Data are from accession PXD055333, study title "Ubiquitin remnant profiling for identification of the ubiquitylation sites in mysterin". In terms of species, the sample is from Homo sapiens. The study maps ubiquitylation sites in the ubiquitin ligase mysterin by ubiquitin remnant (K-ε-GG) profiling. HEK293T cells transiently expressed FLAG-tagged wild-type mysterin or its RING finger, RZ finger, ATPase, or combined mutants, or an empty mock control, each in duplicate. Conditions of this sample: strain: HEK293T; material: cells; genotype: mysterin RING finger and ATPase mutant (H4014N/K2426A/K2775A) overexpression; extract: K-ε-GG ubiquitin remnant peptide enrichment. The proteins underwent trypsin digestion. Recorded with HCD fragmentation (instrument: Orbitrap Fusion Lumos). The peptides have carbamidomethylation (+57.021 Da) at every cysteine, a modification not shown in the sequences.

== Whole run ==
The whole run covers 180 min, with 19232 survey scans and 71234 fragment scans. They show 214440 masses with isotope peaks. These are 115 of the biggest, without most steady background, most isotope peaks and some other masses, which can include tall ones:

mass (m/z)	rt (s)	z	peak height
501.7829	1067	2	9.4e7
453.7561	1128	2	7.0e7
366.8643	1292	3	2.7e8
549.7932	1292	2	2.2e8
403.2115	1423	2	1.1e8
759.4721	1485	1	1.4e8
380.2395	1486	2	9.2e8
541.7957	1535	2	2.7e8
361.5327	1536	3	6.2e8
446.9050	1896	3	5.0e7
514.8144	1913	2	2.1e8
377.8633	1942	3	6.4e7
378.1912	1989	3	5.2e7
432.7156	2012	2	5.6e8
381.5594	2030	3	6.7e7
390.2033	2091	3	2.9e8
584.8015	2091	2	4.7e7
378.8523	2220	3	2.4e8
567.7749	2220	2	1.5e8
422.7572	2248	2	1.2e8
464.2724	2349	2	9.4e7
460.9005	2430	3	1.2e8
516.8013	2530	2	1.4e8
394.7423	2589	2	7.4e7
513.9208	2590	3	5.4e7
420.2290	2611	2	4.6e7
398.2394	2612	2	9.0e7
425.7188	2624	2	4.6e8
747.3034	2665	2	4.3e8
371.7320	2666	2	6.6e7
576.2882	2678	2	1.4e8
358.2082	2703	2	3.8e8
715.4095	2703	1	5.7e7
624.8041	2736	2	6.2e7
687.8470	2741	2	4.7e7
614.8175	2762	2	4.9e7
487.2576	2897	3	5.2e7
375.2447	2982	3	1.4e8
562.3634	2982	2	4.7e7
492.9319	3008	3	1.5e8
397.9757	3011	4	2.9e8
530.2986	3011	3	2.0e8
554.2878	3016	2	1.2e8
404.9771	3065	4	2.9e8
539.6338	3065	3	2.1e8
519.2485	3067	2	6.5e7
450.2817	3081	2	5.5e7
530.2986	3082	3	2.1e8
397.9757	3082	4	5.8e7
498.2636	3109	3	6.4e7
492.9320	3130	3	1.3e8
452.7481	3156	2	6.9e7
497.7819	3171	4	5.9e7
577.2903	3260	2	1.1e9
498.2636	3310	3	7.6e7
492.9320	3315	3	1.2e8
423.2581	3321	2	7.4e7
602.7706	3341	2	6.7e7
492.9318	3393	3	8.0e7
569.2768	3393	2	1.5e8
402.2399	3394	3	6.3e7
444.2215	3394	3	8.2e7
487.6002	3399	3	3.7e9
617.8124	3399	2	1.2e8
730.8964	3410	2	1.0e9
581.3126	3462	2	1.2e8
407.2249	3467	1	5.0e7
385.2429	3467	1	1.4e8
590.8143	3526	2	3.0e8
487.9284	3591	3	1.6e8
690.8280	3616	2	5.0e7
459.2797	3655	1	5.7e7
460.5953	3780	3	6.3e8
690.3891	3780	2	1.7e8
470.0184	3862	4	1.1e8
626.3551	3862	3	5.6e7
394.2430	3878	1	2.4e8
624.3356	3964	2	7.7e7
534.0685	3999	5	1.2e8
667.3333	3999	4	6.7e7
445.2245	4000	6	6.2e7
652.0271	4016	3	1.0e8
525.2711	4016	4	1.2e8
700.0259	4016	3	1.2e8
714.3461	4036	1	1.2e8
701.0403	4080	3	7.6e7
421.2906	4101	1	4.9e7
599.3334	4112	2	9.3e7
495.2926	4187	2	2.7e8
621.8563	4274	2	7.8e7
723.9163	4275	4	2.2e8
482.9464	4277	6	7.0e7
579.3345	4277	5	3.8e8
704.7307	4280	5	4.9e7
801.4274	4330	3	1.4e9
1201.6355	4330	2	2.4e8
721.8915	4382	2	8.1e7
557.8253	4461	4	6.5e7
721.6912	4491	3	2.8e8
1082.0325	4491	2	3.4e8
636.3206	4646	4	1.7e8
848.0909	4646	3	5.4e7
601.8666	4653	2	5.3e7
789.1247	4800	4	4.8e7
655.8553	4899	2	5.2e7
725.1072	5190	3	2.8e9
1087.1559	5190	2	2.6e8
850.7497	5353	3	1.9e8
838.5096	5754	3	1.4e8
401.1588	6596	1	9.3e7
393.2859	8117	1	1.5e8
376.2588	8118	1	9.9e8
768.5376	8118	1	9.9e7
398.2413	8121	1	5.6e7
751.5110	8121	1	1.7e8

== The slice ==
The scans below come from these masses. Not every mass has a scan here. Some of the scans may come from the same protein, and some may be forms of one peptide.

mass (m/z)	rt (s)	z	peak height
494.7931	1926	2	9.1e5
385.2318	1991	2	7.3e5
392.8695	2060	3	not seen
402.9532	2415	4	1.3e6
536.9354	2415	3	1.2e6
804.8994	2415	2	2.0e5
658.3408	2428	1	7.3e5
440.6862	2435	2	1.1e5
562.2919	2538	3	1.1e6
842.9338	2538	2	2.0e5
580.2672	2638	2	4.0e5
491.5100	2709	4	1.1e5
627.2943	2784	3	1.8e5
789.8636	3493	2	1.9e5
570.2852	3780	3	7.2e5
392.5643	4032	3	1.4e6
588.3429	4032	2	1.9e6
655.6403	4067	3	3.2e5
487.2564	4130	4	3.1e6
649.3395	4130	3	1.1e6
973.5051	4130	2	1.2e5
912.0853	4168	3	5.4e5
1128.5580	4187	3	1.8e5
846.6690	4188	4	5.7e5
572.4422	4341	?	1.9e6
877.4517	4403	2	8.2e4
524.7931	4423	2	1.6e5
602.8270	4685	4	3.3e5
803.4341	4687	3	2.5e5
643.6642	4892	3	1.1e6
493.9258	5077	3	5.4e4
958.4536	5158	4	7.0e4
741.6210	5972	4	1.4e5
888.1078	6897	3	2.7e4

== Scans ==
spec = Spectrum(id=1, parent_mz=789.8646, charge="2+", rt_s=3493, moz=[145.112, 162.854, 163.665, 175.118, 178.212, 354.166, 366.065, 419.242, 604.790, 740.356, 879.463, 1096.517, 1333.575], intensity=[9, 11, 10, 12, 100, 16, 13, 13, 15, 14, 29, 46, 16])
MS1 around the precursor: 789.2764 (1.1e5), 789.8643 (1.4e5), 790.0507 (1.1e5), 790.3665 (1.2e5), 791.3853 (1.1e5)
Potential peptides:
1. [Gln->pyro-Glu]-QELEGCYEK[GG]VAR (confidence 90%)
Protein: Angiomotin (AMOT, Q4VCS5)
Matched peaks: 175.118: y1+, 879.463: y6+, 1096.517: y8+, 354.166: b3+, 1333.575: b10+

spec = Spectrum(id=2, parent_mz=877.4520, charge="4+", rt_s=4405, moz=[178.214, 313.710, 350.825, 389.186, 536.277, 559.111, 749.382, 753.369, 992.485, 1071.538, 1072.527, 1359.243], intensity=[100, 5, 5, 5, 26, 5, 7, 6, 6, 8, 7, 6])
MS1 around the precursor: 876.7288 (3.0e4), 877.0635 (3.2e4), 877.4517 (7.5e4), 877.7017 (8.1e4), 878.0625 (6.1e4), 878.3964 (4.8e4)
Potential peptides:
1. LM[Oxidation]QMSLATSGVK[GG]AHPPVTSAPLSPPQPNDLYK with an M+1 precursor (confidence 45%)
2. LMQM[Oxidation]SLATSGVK[GG]AHPPVTSAPLSPPQPNDLYK with an M+1 precursor (confidence 10%)
Positional isomers that this scan does not fully resolve.
Protein: Angiomotin (AMOT, Q4VCS5), if the peptide is right
Matched peaks (top candidate): 749.382: y6+, 1071.538: y9+, 536.277: y9++, 389.186: b3+

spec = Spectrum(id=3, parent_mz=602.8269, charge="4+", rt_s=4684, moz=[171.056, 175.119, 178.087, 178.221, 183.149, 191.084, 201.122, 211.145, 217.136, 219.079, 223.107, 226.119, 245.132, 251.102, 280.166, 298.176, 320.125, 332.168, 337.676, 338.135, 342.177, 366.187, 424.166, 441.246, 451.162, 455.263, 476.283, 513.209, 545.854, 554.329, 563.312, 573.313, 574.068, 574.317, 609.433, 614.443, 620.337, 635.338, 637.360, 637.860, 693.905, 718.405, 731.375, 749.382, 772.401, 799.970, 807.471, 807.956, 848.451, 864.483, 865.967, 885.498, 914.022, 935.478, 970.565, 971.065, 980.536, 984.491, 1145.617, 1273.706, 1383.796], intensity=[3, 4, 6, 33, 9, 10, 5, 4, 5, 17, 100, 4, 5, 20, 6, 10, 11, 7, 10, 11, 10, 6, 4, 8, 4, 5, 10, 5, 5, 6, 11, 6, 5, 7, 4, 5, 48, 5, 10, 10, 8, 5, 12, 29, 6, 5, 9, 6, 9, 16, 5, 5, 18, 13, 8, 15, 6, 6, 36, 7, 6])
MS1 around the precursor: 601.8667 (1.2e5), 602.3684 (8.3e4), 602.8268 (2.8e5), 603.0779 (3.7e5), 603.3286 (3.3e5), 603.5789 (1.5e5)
Potential peptides:
1. SYSMIVNNLLKPISVEGSSK[GG]K (confidence 99%)
Protein: Calcyclin-binding protein (CACYBP, Q9HB71)
Matched peaks: 476.283: y3+, 563.312: y4+, 620.337: y5+, 749.382: y6+, 848.451: y7+, 935.478: y8+, 1145.617: y10+, 573.313: y10++, 1273.706: y11+, 637.360: y11++, 693.905: y12++, 807.471: y14++, 864.483: y15++, 914.022: y16++, 970.565: y17++, 251.102: b2+, 338.135: b3+, 731.375: y6-H2O+, 366.187: y6-H2O++, 320.125: b3-H2O+, 451.162: b4-H2O+, 223.107: a2+, 183.149: internal PI-CO, 191.084: internal SM-CO, 201.122: internal IS, 211.145: internal PI, 217.136: internal MI-CO, 219.079: internal SM, 245.132: internal MI, 280.166: internal PIS-H2O, 298.176: internal PIS, 342.177: internal NNL, 441.246: internal IVNN, 455.263: internal NNLL, 637.860: y11++ 13C, 971.065: y17++ 13C

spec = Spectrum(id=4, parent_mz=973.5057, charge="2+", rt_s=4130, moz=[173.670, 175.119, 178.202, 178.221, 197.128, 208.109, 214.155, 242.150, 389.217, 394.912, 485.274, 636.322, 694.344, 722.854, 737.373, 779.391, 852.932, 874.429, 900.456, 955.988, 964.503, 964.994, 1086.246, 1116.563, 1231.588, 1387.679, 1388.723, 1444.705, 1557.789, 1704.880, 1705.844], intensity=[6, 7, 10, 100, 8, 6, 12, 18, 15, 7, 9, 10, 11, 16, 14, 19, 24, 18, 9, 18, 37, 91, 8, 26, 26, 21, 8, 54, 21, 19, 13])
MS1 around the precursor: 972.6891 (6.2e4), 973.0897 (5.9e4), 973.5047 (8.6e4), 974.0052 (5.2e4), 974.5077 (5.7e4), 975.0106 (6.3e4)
Potential peptides:
1. QIFLGGVDK[GG]HTQFWR (confidence 99%)
Protein: ADP/ATP translocase 3 (SLC25A6, P12236)
Matched peaks: 175.119: y1+, 636.322: y4+, 737.373: y5+, 874.429: y6+, 1116.563: y7+, 1231.588: y8+, 1387.679: y10+, 694.344: y10++, 1444.705: y11+, 722.854: y11++, 1557.789: y12+, 779.391: y12++, 852.932: y13++, 242.150: b2+, 389.217: b3+, 485.274: b4-NH3+, 214.155: a2+, 964.503: precursor-H2O++, 964.994: precursor-NH3++

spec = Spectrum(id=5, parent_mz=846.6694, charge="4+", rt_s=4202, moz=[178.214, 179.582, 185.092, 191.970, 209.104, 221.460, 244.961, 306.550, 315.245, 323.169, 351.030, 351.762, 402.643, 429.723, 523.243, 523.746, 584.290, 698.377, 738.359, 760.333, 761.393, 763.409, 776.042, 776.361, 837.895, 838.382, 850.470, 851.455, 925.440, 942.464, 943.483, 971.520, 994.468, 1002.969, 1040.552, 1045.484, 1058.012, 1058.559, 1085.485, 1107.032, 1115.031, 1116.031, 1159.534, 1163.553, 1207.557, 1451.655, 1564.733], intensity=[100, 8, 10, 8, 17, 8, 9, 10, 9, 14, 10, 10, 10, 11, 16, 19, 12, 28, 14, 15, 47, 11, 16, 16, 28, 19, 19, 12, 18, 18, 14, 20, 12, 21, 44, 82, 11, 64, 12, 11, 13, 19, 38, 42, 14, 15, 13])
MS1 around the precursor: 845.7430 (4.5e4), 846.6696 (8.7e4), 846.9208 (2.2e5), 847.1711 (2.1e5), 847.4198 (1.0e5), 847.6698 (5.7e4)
Potential peptides:
1. AHPPVTSAPLSPPQPNDLYK[GG]NPTSSSEFYK (confidence 90%)
Protein: Angiomotin (AMOT, Q4VCS5)
Matched peaks: 1045.484: y9+, 523.243: y9++, 1159.534: y10+, 1564.733: y12+, 1115.031: y18++, 1163.553: y19++, 776.042: y19+++, 209.104: b2+, 761.393: b8+, 429.723: b9++, 971.520: b10+, 1058.559: b11+, 1040.552: b11-H2O+, 185.092: internal SP, 323.169: internal PPQ, 523.746: y9++ 13C

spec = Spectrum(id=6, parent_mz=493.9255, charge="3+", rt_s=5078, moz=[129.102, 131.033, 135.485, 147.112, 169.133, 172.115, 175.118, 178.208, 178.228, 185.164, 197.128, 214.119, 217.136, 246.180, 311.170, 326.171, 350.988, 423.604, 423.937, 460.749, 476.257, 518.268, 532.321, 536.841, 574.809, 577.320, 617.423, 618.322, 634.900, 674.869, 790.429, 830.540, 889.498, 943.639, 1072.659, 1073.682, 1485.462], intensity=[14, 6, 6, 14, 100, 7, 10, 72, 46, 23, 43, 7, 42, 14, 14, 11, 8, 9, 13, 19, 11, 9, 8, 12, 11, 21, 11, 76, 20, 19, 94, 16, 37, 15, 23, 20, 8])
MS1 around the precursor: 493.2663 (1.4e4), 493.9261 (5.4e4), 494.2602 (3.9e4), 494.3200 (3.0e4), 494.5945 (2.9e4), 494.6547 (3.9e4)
Potential peptides:
1. MLSLDFLDDVRR (confidence 98%)
Protein: Signal peptidase complex catalytic subunit SEC11A (SEC11A, P67812)
Matched peaks: 175.118: y1+, 460.749: y7++, 518.268: y8++, 574.809: y9++, 618.322: y10++, 674.869: y11++, 217.136: a2+

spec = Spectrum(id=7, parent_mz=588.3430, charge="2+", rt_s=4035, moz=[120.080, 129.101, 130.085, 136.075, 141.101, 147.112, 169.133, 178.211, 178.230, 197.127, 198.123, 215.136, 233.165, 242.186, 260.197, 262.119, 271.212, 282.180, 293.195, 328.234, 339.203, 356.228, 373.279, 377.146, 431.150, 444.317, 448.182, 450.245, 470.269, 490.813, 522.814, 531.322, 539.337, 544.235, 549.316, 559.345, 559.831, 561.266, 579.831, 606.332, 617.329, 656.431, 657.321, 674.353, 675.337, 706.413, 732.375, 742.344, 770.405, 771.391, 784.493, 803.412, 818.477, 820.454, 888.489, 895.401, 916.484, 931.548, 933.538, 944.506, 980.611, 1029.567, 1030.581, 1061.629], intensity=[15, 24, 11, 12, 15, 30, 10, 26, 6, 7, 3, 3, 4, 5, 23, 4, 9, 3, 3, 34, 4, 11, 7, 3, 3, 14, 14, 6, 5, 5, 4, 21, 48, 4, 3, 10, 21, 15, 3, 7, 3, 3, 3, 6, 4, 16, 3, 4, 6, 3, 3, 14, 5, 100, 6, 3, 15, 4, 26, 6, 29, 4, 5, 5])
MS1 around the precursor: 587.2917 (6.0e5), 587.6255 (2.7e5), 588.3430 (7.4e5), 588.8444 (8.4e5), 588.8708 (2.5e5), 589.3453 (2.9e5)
Potential peptides:
1. K[GG]INFDALLK (confidence 99%)
Protein: Bax inhibitor 1 (TMBIM6, P55061)
Matched peaks: 147.112: y1+, 260.197: y2+, 373.279: y3+, 444.317: y4+, 559.345: y5+, 706.413: y6+, 820.454: y7+, 933.538: y8+, 356.228: b2+, 470.269: b3+, 617.329: b4+, 732.375: b5+, 803.412: b6+, 916.484: b7+, 1029.567: b8+, 129.101: y1-H2O+, 130.085: y1-NH3+, 242.186: y2-H2O+, 339.203: b2-NH3+, 328.234: a2+, 888.489: a7+, 579.831: precursor-NH3++, 262.119: internal NF, 377.146: internal NFD, 448.182: internal NFDA, 120.080: imm F

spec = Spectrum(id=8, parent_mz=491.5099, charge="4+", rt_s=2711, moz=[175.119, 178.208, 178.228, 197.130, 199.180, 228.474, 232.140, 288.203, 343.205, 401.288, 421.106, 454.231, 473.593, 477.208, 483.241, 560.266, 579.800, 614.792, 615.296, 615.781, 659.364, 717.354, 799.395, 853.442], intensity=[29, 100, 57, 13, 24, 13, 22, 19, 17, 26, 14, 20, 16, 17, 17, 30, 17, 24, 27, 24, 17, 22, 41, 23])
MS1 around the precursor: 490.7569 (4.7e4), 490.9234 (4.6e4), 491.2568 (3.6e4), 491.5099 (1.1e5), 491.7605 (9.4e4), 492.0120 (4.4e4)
Potential peptides:
1. KGPHCERPLTQEELLR (confidence 90%)
Protein: Vacuolar protein sorting-associated protein 72 homolog (VPS72, Q15906)
Matched peaks: 175.119: y1+, 288.203: y2+, 401.288: y3+, 717.354: b12++, 579.800: b10-H2O++

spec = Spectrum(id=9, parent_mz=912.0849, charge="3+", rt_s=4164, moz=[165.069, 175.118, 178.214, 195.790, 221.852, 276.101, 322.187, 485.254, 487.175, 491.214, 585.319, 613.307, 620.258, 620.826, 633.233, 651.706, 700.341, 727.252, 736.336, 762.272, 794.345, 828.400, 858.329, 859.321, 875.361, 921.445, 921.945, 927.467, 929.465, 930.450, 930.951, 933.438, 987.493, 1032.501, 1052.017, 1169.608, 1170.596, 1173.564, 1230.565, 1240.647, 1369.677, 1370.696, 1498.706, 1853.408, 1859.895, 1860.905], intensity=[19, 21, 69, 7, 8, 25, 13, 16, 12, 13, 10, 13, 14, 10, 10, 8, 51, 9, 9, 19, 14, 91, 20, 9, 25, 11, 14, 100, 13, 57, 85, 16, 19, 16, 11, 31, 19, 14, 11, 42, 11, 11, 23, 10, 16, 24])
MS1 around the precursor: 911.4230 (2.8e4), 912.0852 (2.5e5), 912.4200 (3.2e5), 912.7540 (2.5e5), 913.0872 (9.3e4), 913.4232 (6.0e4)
Potential peptides:
1. M[Oxidation]QNNEELPTYEEAK[GG]VQSQYFR (confidence 99%)
Protein: Angiomotin (AMOT, Q4VCS5)
Matched peaks: 175.118: y1+, 322.187: y2+, 485.254: y3+, 613.307: y4+, 700.341: y5+, 828.400: y6+, 927.467: y7+, 1169.608: y8+, 1240.647: y9+, 620.826: y9++, 1369.677: y10+, 1859.895: y14+, 930.450: y14++, 276.101: b2+, 633.233: b5+, 762.272: b6+, 875.361: b7+, 921.445: y14-H2O++, 921.945: y14-NH3++, 858.329: b7-NH3+, 487.175: internal NNEE, 491.214: internal PTYE, 620.258: internal PTYEE, 930.951: y14++ 13C, 1860.905: y14+ 13C

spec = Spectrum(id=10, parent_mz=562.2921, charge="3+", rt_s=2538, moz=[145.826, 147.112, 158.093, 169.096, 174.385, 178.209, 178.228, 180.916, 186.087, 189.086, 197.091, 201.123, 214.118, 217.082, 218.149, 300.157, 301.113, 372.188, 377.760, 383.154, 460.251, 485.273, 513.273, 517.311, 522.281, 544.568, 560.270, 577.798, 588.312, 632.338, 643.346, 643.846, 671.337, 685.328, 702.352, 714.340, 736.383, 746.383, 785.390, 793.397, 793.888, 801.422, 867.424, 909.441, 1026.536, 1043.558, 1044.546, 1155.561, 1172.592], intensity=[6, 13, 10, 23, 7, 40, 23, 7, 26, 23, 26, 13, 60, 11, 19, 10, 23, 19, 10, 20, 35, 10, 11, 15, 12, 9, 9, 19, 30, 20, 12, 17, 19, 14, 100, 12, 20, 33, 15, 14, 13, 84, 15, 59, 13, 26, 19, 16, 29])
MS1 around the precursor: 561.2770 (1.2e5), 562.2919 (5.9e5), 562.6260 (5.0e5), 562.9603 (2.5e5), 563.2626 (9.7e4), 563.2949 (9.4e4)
Potential peptides:
1. VNADIEK[GG]VNQNQAK (confidence 99%)
Protein: Sterol-4-alpha-carboxylate 3-dehydrogenase, decarboxylating (NSDHL, Q15738)
Matched peaks: 147.112: y1+, 218.149: y2+, 460.251: y4+, 588.312: y5+, 702.352: y6+, 801.422: y7+, 1043.558: y8+, 522.281: y8++, 1172.592: y9+, 643.346: y10++, 736.383: y12++, 793.397: y13++, 214.118: b2+, 513.273: b5+, 201.123: y2-NH3+, 685.328: y6-NH3+, 1026.536: y8-NH3+, 1155.561: y9-NH3+, 577.798: y9-H2O++, 197.091: b2-NH3+, 383.154: b4-NH3+, 867.424: b7-NH3+, 485.273: a5+, 158.093: internal NA-CO, 186.087: internal NA, 300.157: internal ADI, 301.113: internal NAD, 372.188: internal EK[GG], 643.846: y10++ 13C

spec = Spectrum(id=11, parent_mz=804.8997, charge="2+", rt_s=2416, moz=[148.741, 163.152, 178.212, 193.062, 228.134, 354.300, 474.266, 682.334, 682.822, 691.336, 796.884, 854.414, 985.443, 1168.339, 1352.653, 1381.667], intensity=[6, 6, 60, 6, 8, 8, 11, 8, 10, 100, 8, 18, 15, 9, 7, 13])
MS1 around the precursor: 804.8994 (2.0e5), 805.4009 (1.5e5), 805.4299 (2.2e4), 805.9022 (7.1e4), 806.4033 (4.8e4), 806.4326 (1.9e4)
Potential peptides:
1. LNPGK[GG]MHQDEGLR (confidence 90%)
Protein: Angiomotin (AMOT, Q4VCS5)
Matched peaks: 474.266: y4+, 854.414: y7+, 985.443: y8+, 1381.667: y11+, 691.336: y11++, 228.134: b2+, 682.334: y11-H2O++, 682.822: y11-NH3++

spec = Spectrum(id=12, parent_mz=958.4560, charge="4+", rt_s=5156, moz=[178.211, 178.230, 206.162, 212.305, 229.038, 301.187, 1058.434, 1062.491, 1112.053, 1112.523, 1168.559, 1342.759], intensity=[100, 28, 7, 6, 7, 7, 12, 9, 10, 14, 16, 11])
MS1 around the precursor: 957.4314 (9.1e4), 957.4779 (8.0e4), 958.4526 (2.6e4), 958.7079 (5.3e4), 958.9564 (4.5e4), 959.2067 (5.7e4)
Potential peptides:
1. GHETYSYYGPLNLLTFNVGYHNEHHDFPNIPGK (confidence 60%)
Protein: Sphingolipid delta(4)-desaturase DES1 (DEGS1, O15121), if the peptide is right
Matched peaks: 301.187: y3+, 1168.559: y20++, 1058.434: b9+

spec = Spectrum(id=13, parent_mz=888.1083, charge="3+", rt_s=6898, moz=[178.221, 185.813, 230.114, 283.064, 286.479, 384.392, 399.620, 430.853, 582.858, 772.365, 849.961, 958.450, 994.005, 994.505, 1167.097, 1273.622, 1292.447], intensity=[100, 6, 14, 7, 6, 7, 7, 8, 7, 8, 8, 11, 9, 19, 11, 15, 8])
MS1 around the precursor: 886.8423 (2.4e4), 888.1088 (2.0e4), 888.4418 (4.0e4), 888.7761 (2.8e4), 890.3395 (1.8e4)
Potential peptides:
1. TQTPFTPENLFLAMLSVVHCNSR (confidence 60%)
Protein: Periphilin-1 (PPHLN1, Q8NEY8), if the peptide is right
Matched peaks: 772.365: y6+, 958.450: y8+, 1273.622: y11+, 994.005: y17++, 230.114: b2+, 994.505: y17++ 13C

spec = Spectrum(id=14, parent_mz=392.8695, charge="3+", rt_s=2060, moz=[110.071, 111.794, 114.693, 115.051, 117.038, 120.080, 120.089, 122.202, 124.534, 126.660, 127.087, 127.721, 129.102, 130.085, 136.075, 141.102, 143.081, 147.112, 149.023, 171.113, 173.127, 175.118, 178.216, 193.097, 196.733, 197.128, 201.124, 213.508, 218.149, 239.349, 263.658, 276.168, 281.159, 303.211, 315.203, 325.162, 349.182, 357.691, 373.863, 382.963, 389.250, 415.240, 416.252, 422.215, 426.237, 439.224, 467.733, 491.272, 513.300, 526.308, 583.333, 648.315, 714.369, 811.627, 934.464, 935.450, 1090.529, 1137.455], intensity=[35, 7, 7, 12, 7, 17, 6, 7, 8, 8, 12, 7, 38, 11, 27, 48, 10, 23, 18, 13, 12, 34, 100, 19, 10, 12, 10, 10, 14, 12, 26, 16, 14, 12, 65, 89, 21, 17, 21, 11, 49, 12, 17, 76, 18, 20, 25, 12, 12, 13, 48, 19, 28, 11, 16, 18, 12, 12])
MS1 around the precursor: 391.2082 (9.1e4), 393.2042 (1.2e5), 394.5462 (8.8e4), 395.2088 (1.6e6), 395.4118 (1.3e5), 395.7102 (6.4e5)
Potential peptides:
1. K[GG]GYMGHLTR (confidence 99%)
Protein: Serine/threonine-protein phosphatase 6 regulatory subunit 1 (PPP6R1, Q9UPN7)
Matched peaks: 175.118: y1+, 276.168: y2+, 389.250: y3+, 526.308: y4+, 263.658: y4++, 583.333: y5+, 714.369: y6+, 357.691: y6++, 439.224: y7++, 934.464: y8+, 467.733: y8++, 349.182: y6-NH3++, 110.071: imm H, 136.075: imm Y

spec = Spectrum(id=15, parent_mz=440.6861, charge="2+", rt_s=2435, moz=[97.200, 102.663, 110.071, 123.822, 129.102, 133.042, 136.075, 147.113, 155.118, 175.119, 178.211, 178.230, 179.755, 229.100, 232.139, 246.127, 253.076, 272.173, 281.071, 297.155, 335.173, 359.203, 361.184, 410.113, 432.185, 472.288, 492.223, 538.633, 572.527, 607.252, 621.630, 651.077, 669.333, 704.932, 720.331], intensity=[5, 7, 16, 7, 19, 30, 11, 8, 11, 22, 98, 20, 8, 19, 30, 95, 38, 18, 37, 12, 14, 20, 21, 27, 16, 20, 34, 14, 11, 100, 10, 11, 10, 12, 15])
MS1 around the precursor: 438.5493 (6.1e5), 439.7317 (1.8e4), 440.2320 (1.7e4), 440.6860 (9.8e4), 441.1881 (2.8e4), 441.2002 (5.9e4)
Potential peptides:
1. CLDMEGR (confidence 99%)
Protein: Angiomotin (AMOT, Q4VCS5)
Matched peaks: 175.119: y1+, 232.139: y2+, 361.184: y3+, 492.223: y4+, 607.252: y5+, 720.331: y6+, 133.042: a1+, 246.127: a2+

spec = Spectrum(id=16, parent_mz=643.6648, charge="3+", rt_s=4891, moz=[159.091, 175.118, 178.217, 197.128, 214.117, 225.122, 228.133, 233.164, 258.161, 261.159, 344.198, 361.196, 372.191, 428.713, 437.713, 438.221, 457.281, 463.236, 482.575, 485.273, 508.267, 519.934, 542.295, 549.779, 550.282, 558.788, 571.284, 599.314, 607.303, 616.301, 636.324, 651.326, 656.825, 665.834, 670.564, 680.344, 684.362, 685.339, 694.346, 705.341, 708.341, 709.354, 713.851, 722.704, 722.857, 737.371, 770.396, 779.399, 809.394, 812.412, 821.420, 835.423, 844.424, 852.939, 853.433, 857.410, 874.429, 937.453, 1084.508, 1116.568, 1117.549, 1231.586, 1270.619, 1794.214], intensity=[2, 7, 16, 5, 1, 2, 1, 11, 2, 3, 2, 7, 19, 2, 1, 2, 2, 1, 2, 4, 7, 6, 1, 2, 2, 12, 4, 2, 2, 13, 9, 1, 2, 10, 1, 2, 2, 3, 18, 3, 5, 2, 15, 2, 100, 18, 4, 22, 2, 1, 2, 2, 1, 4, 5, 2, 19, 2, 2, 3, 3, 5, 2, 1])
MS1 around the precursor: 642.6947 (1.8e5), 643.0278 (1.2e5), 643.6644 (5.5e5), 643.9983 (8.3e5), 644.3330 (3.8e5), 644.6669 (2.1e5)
Against scan 4, the neutral mass is about 17.02 Da lighter. Shared peaks include that scan's y5+, y6+, y7+, y8+, y10++, y11++, y12++ and y13++. Moved by the same mass: scan 4's b2+ to 225.122, b3+ to 372.191.
Potential peptides:
1. [Gln->pyro-Glu]-QIFLGGVDK[GG]HTQFWR (confidence 99%)
Protein: ADP/ATP translocase 3 (SLC25A6, P12236)
Matched peaks: 175.118: y1+, 361.196: y2+, 508.267: y3+, 636.324: y4+, 737.371: y5+, 874.429: y6+, 437.713: y6++, 1116.568: y7+, 558.788: y7++, 1231.586: y8+, 616.301: y8++, 665.834: y9++, 694.346: y10++, 722.857: y11++, 779.399: y12++, 519.934: y12+++, 852.939: y13++, 225.122: b2+, 372.191: b3+, 485.273: b4+, 542.295: b5+, 599.314: b6+, 857.410: y6-NH3+, 428.713: y6-H2O++, 549.779: y7-H2O++, 656.825: y9-H2O++, 685.339: y10-H2O++, 713.851: y11-H2O++, 770.396: y12-H2O++, 844.424: y13-NH3++, 197.128: a2+, 344.198: a3+, 457.281: a4+, 214.117: internal GGV, 228.133: internal LGG, 233.164: internal IF-CO, 261.159: internal IF, 159.091: imm W, 550.282: y7-H2O++ 13C, 853.433: y13++ 13C

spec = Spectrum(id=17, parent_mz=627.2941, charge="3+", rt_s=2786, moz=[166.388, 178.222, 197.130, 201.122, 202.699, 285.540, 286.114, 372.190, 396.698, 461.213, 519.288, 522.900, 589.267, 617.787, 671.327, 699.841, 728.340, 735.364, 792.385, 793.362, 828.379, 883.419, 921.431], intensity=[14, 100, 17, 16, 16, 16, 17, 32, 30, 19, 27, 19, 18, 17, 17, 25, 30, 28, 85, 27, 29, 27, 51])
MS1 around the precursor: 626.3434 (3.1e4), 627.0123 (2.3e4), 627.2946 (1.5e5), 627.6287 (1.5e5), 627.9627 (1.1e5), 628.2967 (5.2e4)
Potential peptides:
1. [Gln->pyro-Glu]-QLAEK[GG]EYEGSEDTRK (confidence 90%)
Protein: Angiomotin (AMOT, Q4VCS5)
Matched peaks: 519.288: y4+, 735.364: y6+, 792.385: y7+, 396.698: y7++, 921.431: y8+, 461.213: y8++, 728.340: y11++, 828.379: y13++, 197.130: a2+, 372.190: internal EK[GG]

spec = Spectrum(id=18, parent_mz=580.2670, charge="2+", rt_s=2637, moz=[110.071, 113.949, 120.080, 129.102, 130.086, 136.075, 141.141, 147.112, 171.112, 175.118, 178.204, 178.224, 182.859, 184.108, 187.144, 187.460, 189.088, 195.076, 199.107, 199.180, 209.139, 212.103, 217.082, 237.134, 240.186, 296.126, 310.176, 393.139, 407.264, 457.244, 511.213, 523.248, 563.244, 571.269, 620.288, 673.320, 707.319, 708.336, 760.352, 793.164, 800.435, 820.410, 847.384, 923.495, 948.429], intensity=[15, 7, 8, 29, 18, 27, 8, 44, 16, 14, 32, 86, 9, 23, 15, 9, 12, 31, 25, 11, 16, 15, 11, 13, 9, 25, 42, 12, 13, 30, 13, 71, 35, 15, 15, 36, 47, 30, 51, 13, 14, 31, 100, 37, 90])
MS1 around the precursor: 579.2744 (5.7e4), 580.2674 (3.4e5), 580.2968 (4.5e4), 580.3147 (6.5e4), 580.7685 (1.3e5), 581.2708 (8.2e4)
Potential peptides:
1. NPTSSSEFYK (confidence 99%)
Protein: Angiomotin (AMOT, Q4VCS5)
Matched peaks: 147.112: y1+, 310.176: y2+, 457.244: y3+, 673.320: y5+, 760.352: y6+, 847.384: y7+, 948.429: y8+, 523.248: y9++, 212.103: b2+, 129.102: y1-H2O+, 130.086: y1-NH3+, 195.076: b2-NH3+, 296.126: b3-NH3+, 184.108: a2+, 171.112: internal PT-CO, 189.088: internal TS, 199.107: internal PT, 217.082: internal SE, 120.080: imm F, 136.075: imm Y

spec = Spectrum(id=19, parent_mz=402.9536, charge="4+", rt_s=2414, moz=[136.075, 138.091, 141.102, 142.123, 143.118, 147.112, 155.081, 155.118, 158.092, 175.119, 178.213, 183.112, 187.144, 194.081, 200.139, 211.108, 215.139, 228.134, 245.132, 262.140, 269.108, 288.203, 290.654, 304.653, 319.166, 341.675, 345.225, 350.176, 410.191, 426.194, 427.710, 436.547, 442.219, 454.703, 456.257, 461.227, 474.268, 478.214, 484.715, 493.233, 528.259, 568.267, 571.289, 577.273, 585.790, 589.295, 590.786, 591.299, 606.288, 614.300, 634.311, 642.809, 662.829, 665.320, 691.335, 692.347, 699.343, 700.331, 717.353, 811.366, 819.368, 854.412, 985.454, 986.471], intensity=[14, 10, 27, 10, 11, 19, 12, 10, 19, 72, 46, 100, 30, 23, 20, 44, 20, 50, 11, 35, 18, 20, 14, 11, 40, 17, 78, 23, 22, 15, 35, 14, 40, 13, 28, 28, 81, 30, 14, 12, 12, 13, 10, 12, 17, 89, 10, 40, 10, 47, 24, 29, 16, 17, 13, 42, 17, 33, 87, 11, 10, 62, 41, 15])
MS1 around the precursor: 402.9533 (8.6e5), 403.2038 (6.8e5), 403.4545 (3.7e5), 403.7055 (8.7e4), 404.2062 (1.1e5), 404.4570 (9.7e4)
The same neutral mass as scan 11, at another charge and at about the same time. Recurring here: scan 11's b2+, y4+, y7+, y8+ and y11++.
Potential peptides:
1. LNPGK[GG]MHQDEGLR (confidence 99%)
Protein: Angiomotin (AMOT, Q4VCS5)
Matched peaks: 175.119: y1+, 288.203: y2+, 345.225: y3+, 474.268: y4+, 589.295: y5+, 717.353: y6+, 854.412: y7+, 427.710: y7++, 985.454: y8+, 493.233: y8++, 614.300: y9++, 642.809: y10++, 691.335: y11++, 461.227: y11+++, 228.134: b2+, 568.267: b9++, 158.092: y1-NH3+, 456.257: y4-H2O+, 571.289: y5-H2O+, 699.343: y6-H2O+, 700.331: y6-NH3+, 350.176: y6-H2O++, 484.715: y8-NH3++, 211.108: b2-NH3+, 200.139: a2+, 155.081: internal PG, 269.108: internal MH, 528.259: internal PGK[GG]M, 665.320: internal PGK[GG]MH

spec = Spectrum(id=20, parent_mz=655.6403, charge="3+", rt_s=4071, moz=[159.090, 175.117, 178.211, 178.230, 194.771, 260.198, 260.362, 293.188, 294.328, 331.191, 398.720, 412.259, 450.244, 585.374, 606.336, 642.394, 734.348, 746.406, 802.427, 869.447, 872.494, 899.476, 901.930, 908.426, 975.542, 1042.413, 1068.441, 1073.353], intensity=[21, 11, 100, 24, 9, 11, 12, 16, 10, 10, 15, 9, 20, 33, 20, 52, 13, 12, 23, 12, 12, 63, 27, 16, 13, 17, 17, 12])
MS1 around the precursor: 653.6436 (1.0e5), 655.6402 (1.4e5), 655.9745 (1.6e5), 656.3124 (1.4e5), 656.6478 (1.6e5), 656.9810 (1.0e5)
Potential peptides: unidentified

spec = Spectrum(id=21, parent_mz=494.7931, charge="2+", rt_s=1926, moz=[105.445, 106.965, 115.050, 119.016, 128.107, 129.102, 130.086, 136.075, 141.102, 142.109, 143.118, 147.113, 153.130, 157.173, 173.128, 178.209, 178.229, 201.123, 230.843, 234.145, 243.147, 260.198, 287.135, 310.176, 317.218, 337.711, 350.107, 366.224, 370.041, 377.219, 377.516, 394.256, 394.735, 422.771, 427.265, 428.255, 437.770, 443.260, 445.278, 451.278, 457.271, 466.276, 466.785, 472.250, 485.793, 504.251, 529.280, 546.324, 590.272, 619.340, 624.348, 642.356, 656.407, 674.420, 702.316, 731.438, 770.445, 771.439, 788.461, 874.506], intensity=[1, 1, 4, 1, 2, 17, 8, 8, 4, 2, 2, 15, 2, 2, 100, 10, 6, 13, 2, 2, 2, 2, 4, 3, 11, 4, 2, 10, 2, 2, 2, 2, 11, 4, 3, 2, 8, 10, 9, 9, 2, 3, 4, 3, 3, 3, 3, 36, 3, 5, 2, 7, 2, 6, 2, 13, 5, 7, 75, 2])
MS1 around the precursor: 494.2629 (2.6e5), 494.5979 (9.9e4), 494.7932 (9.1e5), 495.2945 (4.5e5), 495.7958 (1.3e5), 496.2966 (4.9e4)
Potential peptides:
1. SIK[GG]TQGLK (confidence 99%)
Protein: Endoplasmic reticulum transmembrane helix translocase (ATP13A1, Q9HD20)
Matched peaks: 147.113: y1+, 260.198: y2+, 317.218: y3+, 445.278: y4+, 546.324: y5+, 788.461: y6+, 394.735: y6++, 451.278: y7++, 201.123: b2+, 443.260: b3+, 129.102: y1-H2O+, 130.086: y1-NH3+, 427.265: y4-H2O+, 428.255: y4-NH3+, 770.445: y6-H2O+, 771.439: y6-NH3+, 173.128: a2+, 485.793: precursor-H2O++, 287.135: internal TQG, 472.250: internal K[GG]TQ

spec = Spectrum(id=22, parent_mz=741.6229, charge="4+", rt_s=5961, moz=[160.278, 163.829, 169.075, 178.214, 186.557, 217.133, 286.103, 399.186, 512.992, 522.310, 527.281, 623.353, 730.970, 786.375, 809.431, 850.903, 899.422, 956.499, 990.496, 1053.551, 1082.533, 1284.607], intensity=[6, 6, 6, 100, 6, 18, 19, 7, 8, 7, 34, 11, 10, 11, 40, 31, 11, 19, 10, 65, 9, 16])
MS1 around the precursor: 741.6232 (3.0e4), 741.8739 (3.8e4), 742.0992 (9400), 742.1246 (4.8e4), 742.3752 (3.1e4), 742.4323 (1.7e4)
Potential peptides:
1. DSTLGGK[GG]AFHITNDEPIPFWTFLSR (confidence 90%)
Protein: Sterol-4-alpha-carboxylate 3-dehydrogenase, decarboxylating (NSDHL, Q15738)
Matched peaks: 522.310: y4+, 623.353: y5+, 809.431: y6+, 956.499: y7+, 1053.551: y8+, 527.281: y8++, 786.375: b14++, 850.903: b15++, 899.422: b16++, 286.103: b3-H2O+, 399.186: b4-H2O+

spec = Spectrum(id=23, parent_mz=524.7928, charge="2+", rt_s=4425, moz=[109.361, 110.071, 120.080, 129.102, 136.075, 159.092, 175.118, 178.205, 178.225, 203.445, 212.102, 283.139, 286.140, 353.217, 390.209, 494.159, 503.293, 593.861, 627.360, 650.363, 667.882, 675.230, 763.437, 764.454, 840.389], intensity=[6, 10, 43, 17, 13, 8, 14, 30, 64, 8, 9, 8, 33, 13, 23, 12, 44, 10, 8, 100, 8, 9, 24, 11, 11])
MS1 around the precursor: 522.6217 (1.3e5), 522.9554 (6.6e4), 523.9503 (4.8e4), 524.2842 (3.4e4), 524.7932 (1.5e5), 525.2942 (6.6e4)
Potential peptides:
1. GDLLFLTNR (confidence 99%)
Protein: Signal peptidase complex catalytic subunit SEC11A (SEC11A, P67812)
Matched peaks: 175.118: y1+, 390.209: y3+, 503.293: y4+, 650.363: y5+, 286.140: b3+, 120.080: imm F

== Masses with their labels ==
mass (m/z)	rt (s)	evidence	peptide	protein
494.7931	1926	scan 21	SIK[GG]TQGLK	ATP13A1
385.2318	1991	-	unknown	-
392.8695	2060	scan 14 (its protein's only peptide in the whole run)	K[GG]GYMGHLTR	PPP6R1 (rests on one peptide)
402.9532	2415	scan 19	LNPGK[GG]MHQDEGLR	AMOT
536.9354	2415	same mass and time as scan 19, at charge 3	LNPGK[GG]MHQDEGLR	AMOT
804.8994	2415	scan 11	LNPGK[GG]MHQDEGLR	AMOT
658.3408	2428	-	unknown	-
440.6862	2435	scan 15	CLDMEGR	AMOT
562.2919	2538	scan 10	VNADIEK[GG]VNQNQAK	NSDHL
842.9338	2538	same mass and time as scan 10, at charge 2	VNADIEK[GG]VNQNQAK	NSDHL
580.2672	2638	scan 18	NPTSSSEFYK	AMOT
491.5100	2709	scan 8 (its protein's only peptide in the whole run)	KGPHCERPLTQEELLR	VPS72 (rests on one peptide)
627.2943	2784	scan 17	[Gln->pyro-Glu]-QLAEK[GG]EYEGSEDTRK	AMOT
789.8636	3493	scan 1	[Gln->pyro-Glu]-QELEGCYEK[GG]VAR	AMOT
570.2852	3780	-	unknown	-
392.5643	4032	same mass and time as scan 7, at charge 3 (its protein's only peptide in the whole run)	K[GG]INFDALLK	TMBIM6 (rests on one peptide)
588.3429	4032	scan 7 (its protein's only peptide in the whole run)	K[GG]INFDALLK	TMBIM6 (rests on one peptide)
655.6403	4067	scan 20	unknown	-
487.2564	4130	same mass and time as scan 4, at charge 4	QIFLGGVDK[GG]HTQFWR	SLC25A6
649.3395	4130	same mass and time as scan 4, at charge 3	QIFLGGVDK[GG]HTQFWR	SLC25A6
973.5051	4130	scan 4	QIFLGGVDK[GG]HTQFWR	SLC25A6
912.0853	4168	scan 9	M[Oxidation]QNNEELPTYEEAK[GG]VQSQYFR	AMOT
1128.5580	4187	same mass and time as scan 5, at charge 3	AHPPVTSAPLSPPQPNDLYK[GG]NPTSSSEFYK	AMOT
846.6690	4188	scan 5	AHPPVTSAPLSPPQPNDLYK[GG]NPTSSSEFYK	AMOT
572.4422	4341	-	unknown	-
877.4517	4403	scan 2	LM[Oxidation]QMSLATSGVK[GG]AHPPVTSAPLSPPQPNDLYK with an M+1 precursor (only a guess)	AMOT, if the peptide is right
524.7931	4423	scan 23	GDLLFLTNR	SEC11A
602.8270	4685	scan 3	SYSMIVNNLLKPISVEGSSK[GG]K	CACYBP
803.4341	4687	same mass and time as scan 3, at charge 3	SYSMIVNNLLKPISVEGSSK[GG]K	CACYBP
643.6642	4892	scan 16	[Gln->pyro-Glu]-QIFLGGVDK[GG]HTQFWR	SLC25A6
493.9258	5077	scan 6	MLSLDFLDDVRR	SEC11A
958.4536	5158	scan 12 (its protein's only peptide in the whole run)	GHETYSYYGPLNLLTFNVGYHNEHHDFPNIPGK (uncertain)	DEGS1, if the peptide is right (rests on one peptide)
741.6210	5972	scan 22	DSTLGGK[GG]AFHITNDEPIPFWTFLSR	NSDHL
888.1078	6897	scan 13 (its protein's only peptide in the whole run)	TQTPFTPENLFLAMLSVVHCNSR (uncertain)	PPHLN1, if the peptide is right (rests on one peptide)

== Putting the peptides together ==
- Scans 1, 5, 9, 11, 15, 17, 18 and 19: 7 peptides of Angiomotin (AMOT, Q4VCS5). These scans cover residues 100-120, 152-164, 190-219, 450-461, 521-535 and 741-747 of its 1084 residues. Scan 2 may belong here too.
- Scans 6 and 23: 2 peptides of Signal peptidase complex catalytic subunit SEC11A (SEC11A, P67812). These scans cover residues 1-12 and 64-72 of its 179 residues.
- Scans 10 and 22: 2 peptides of Sterol-4-alpha-carboxylate 3-dehydrogenase, decarboxylating (NSDHL, Q15738). These scans cover residues 25-38 and 257-281 of its 373 residues.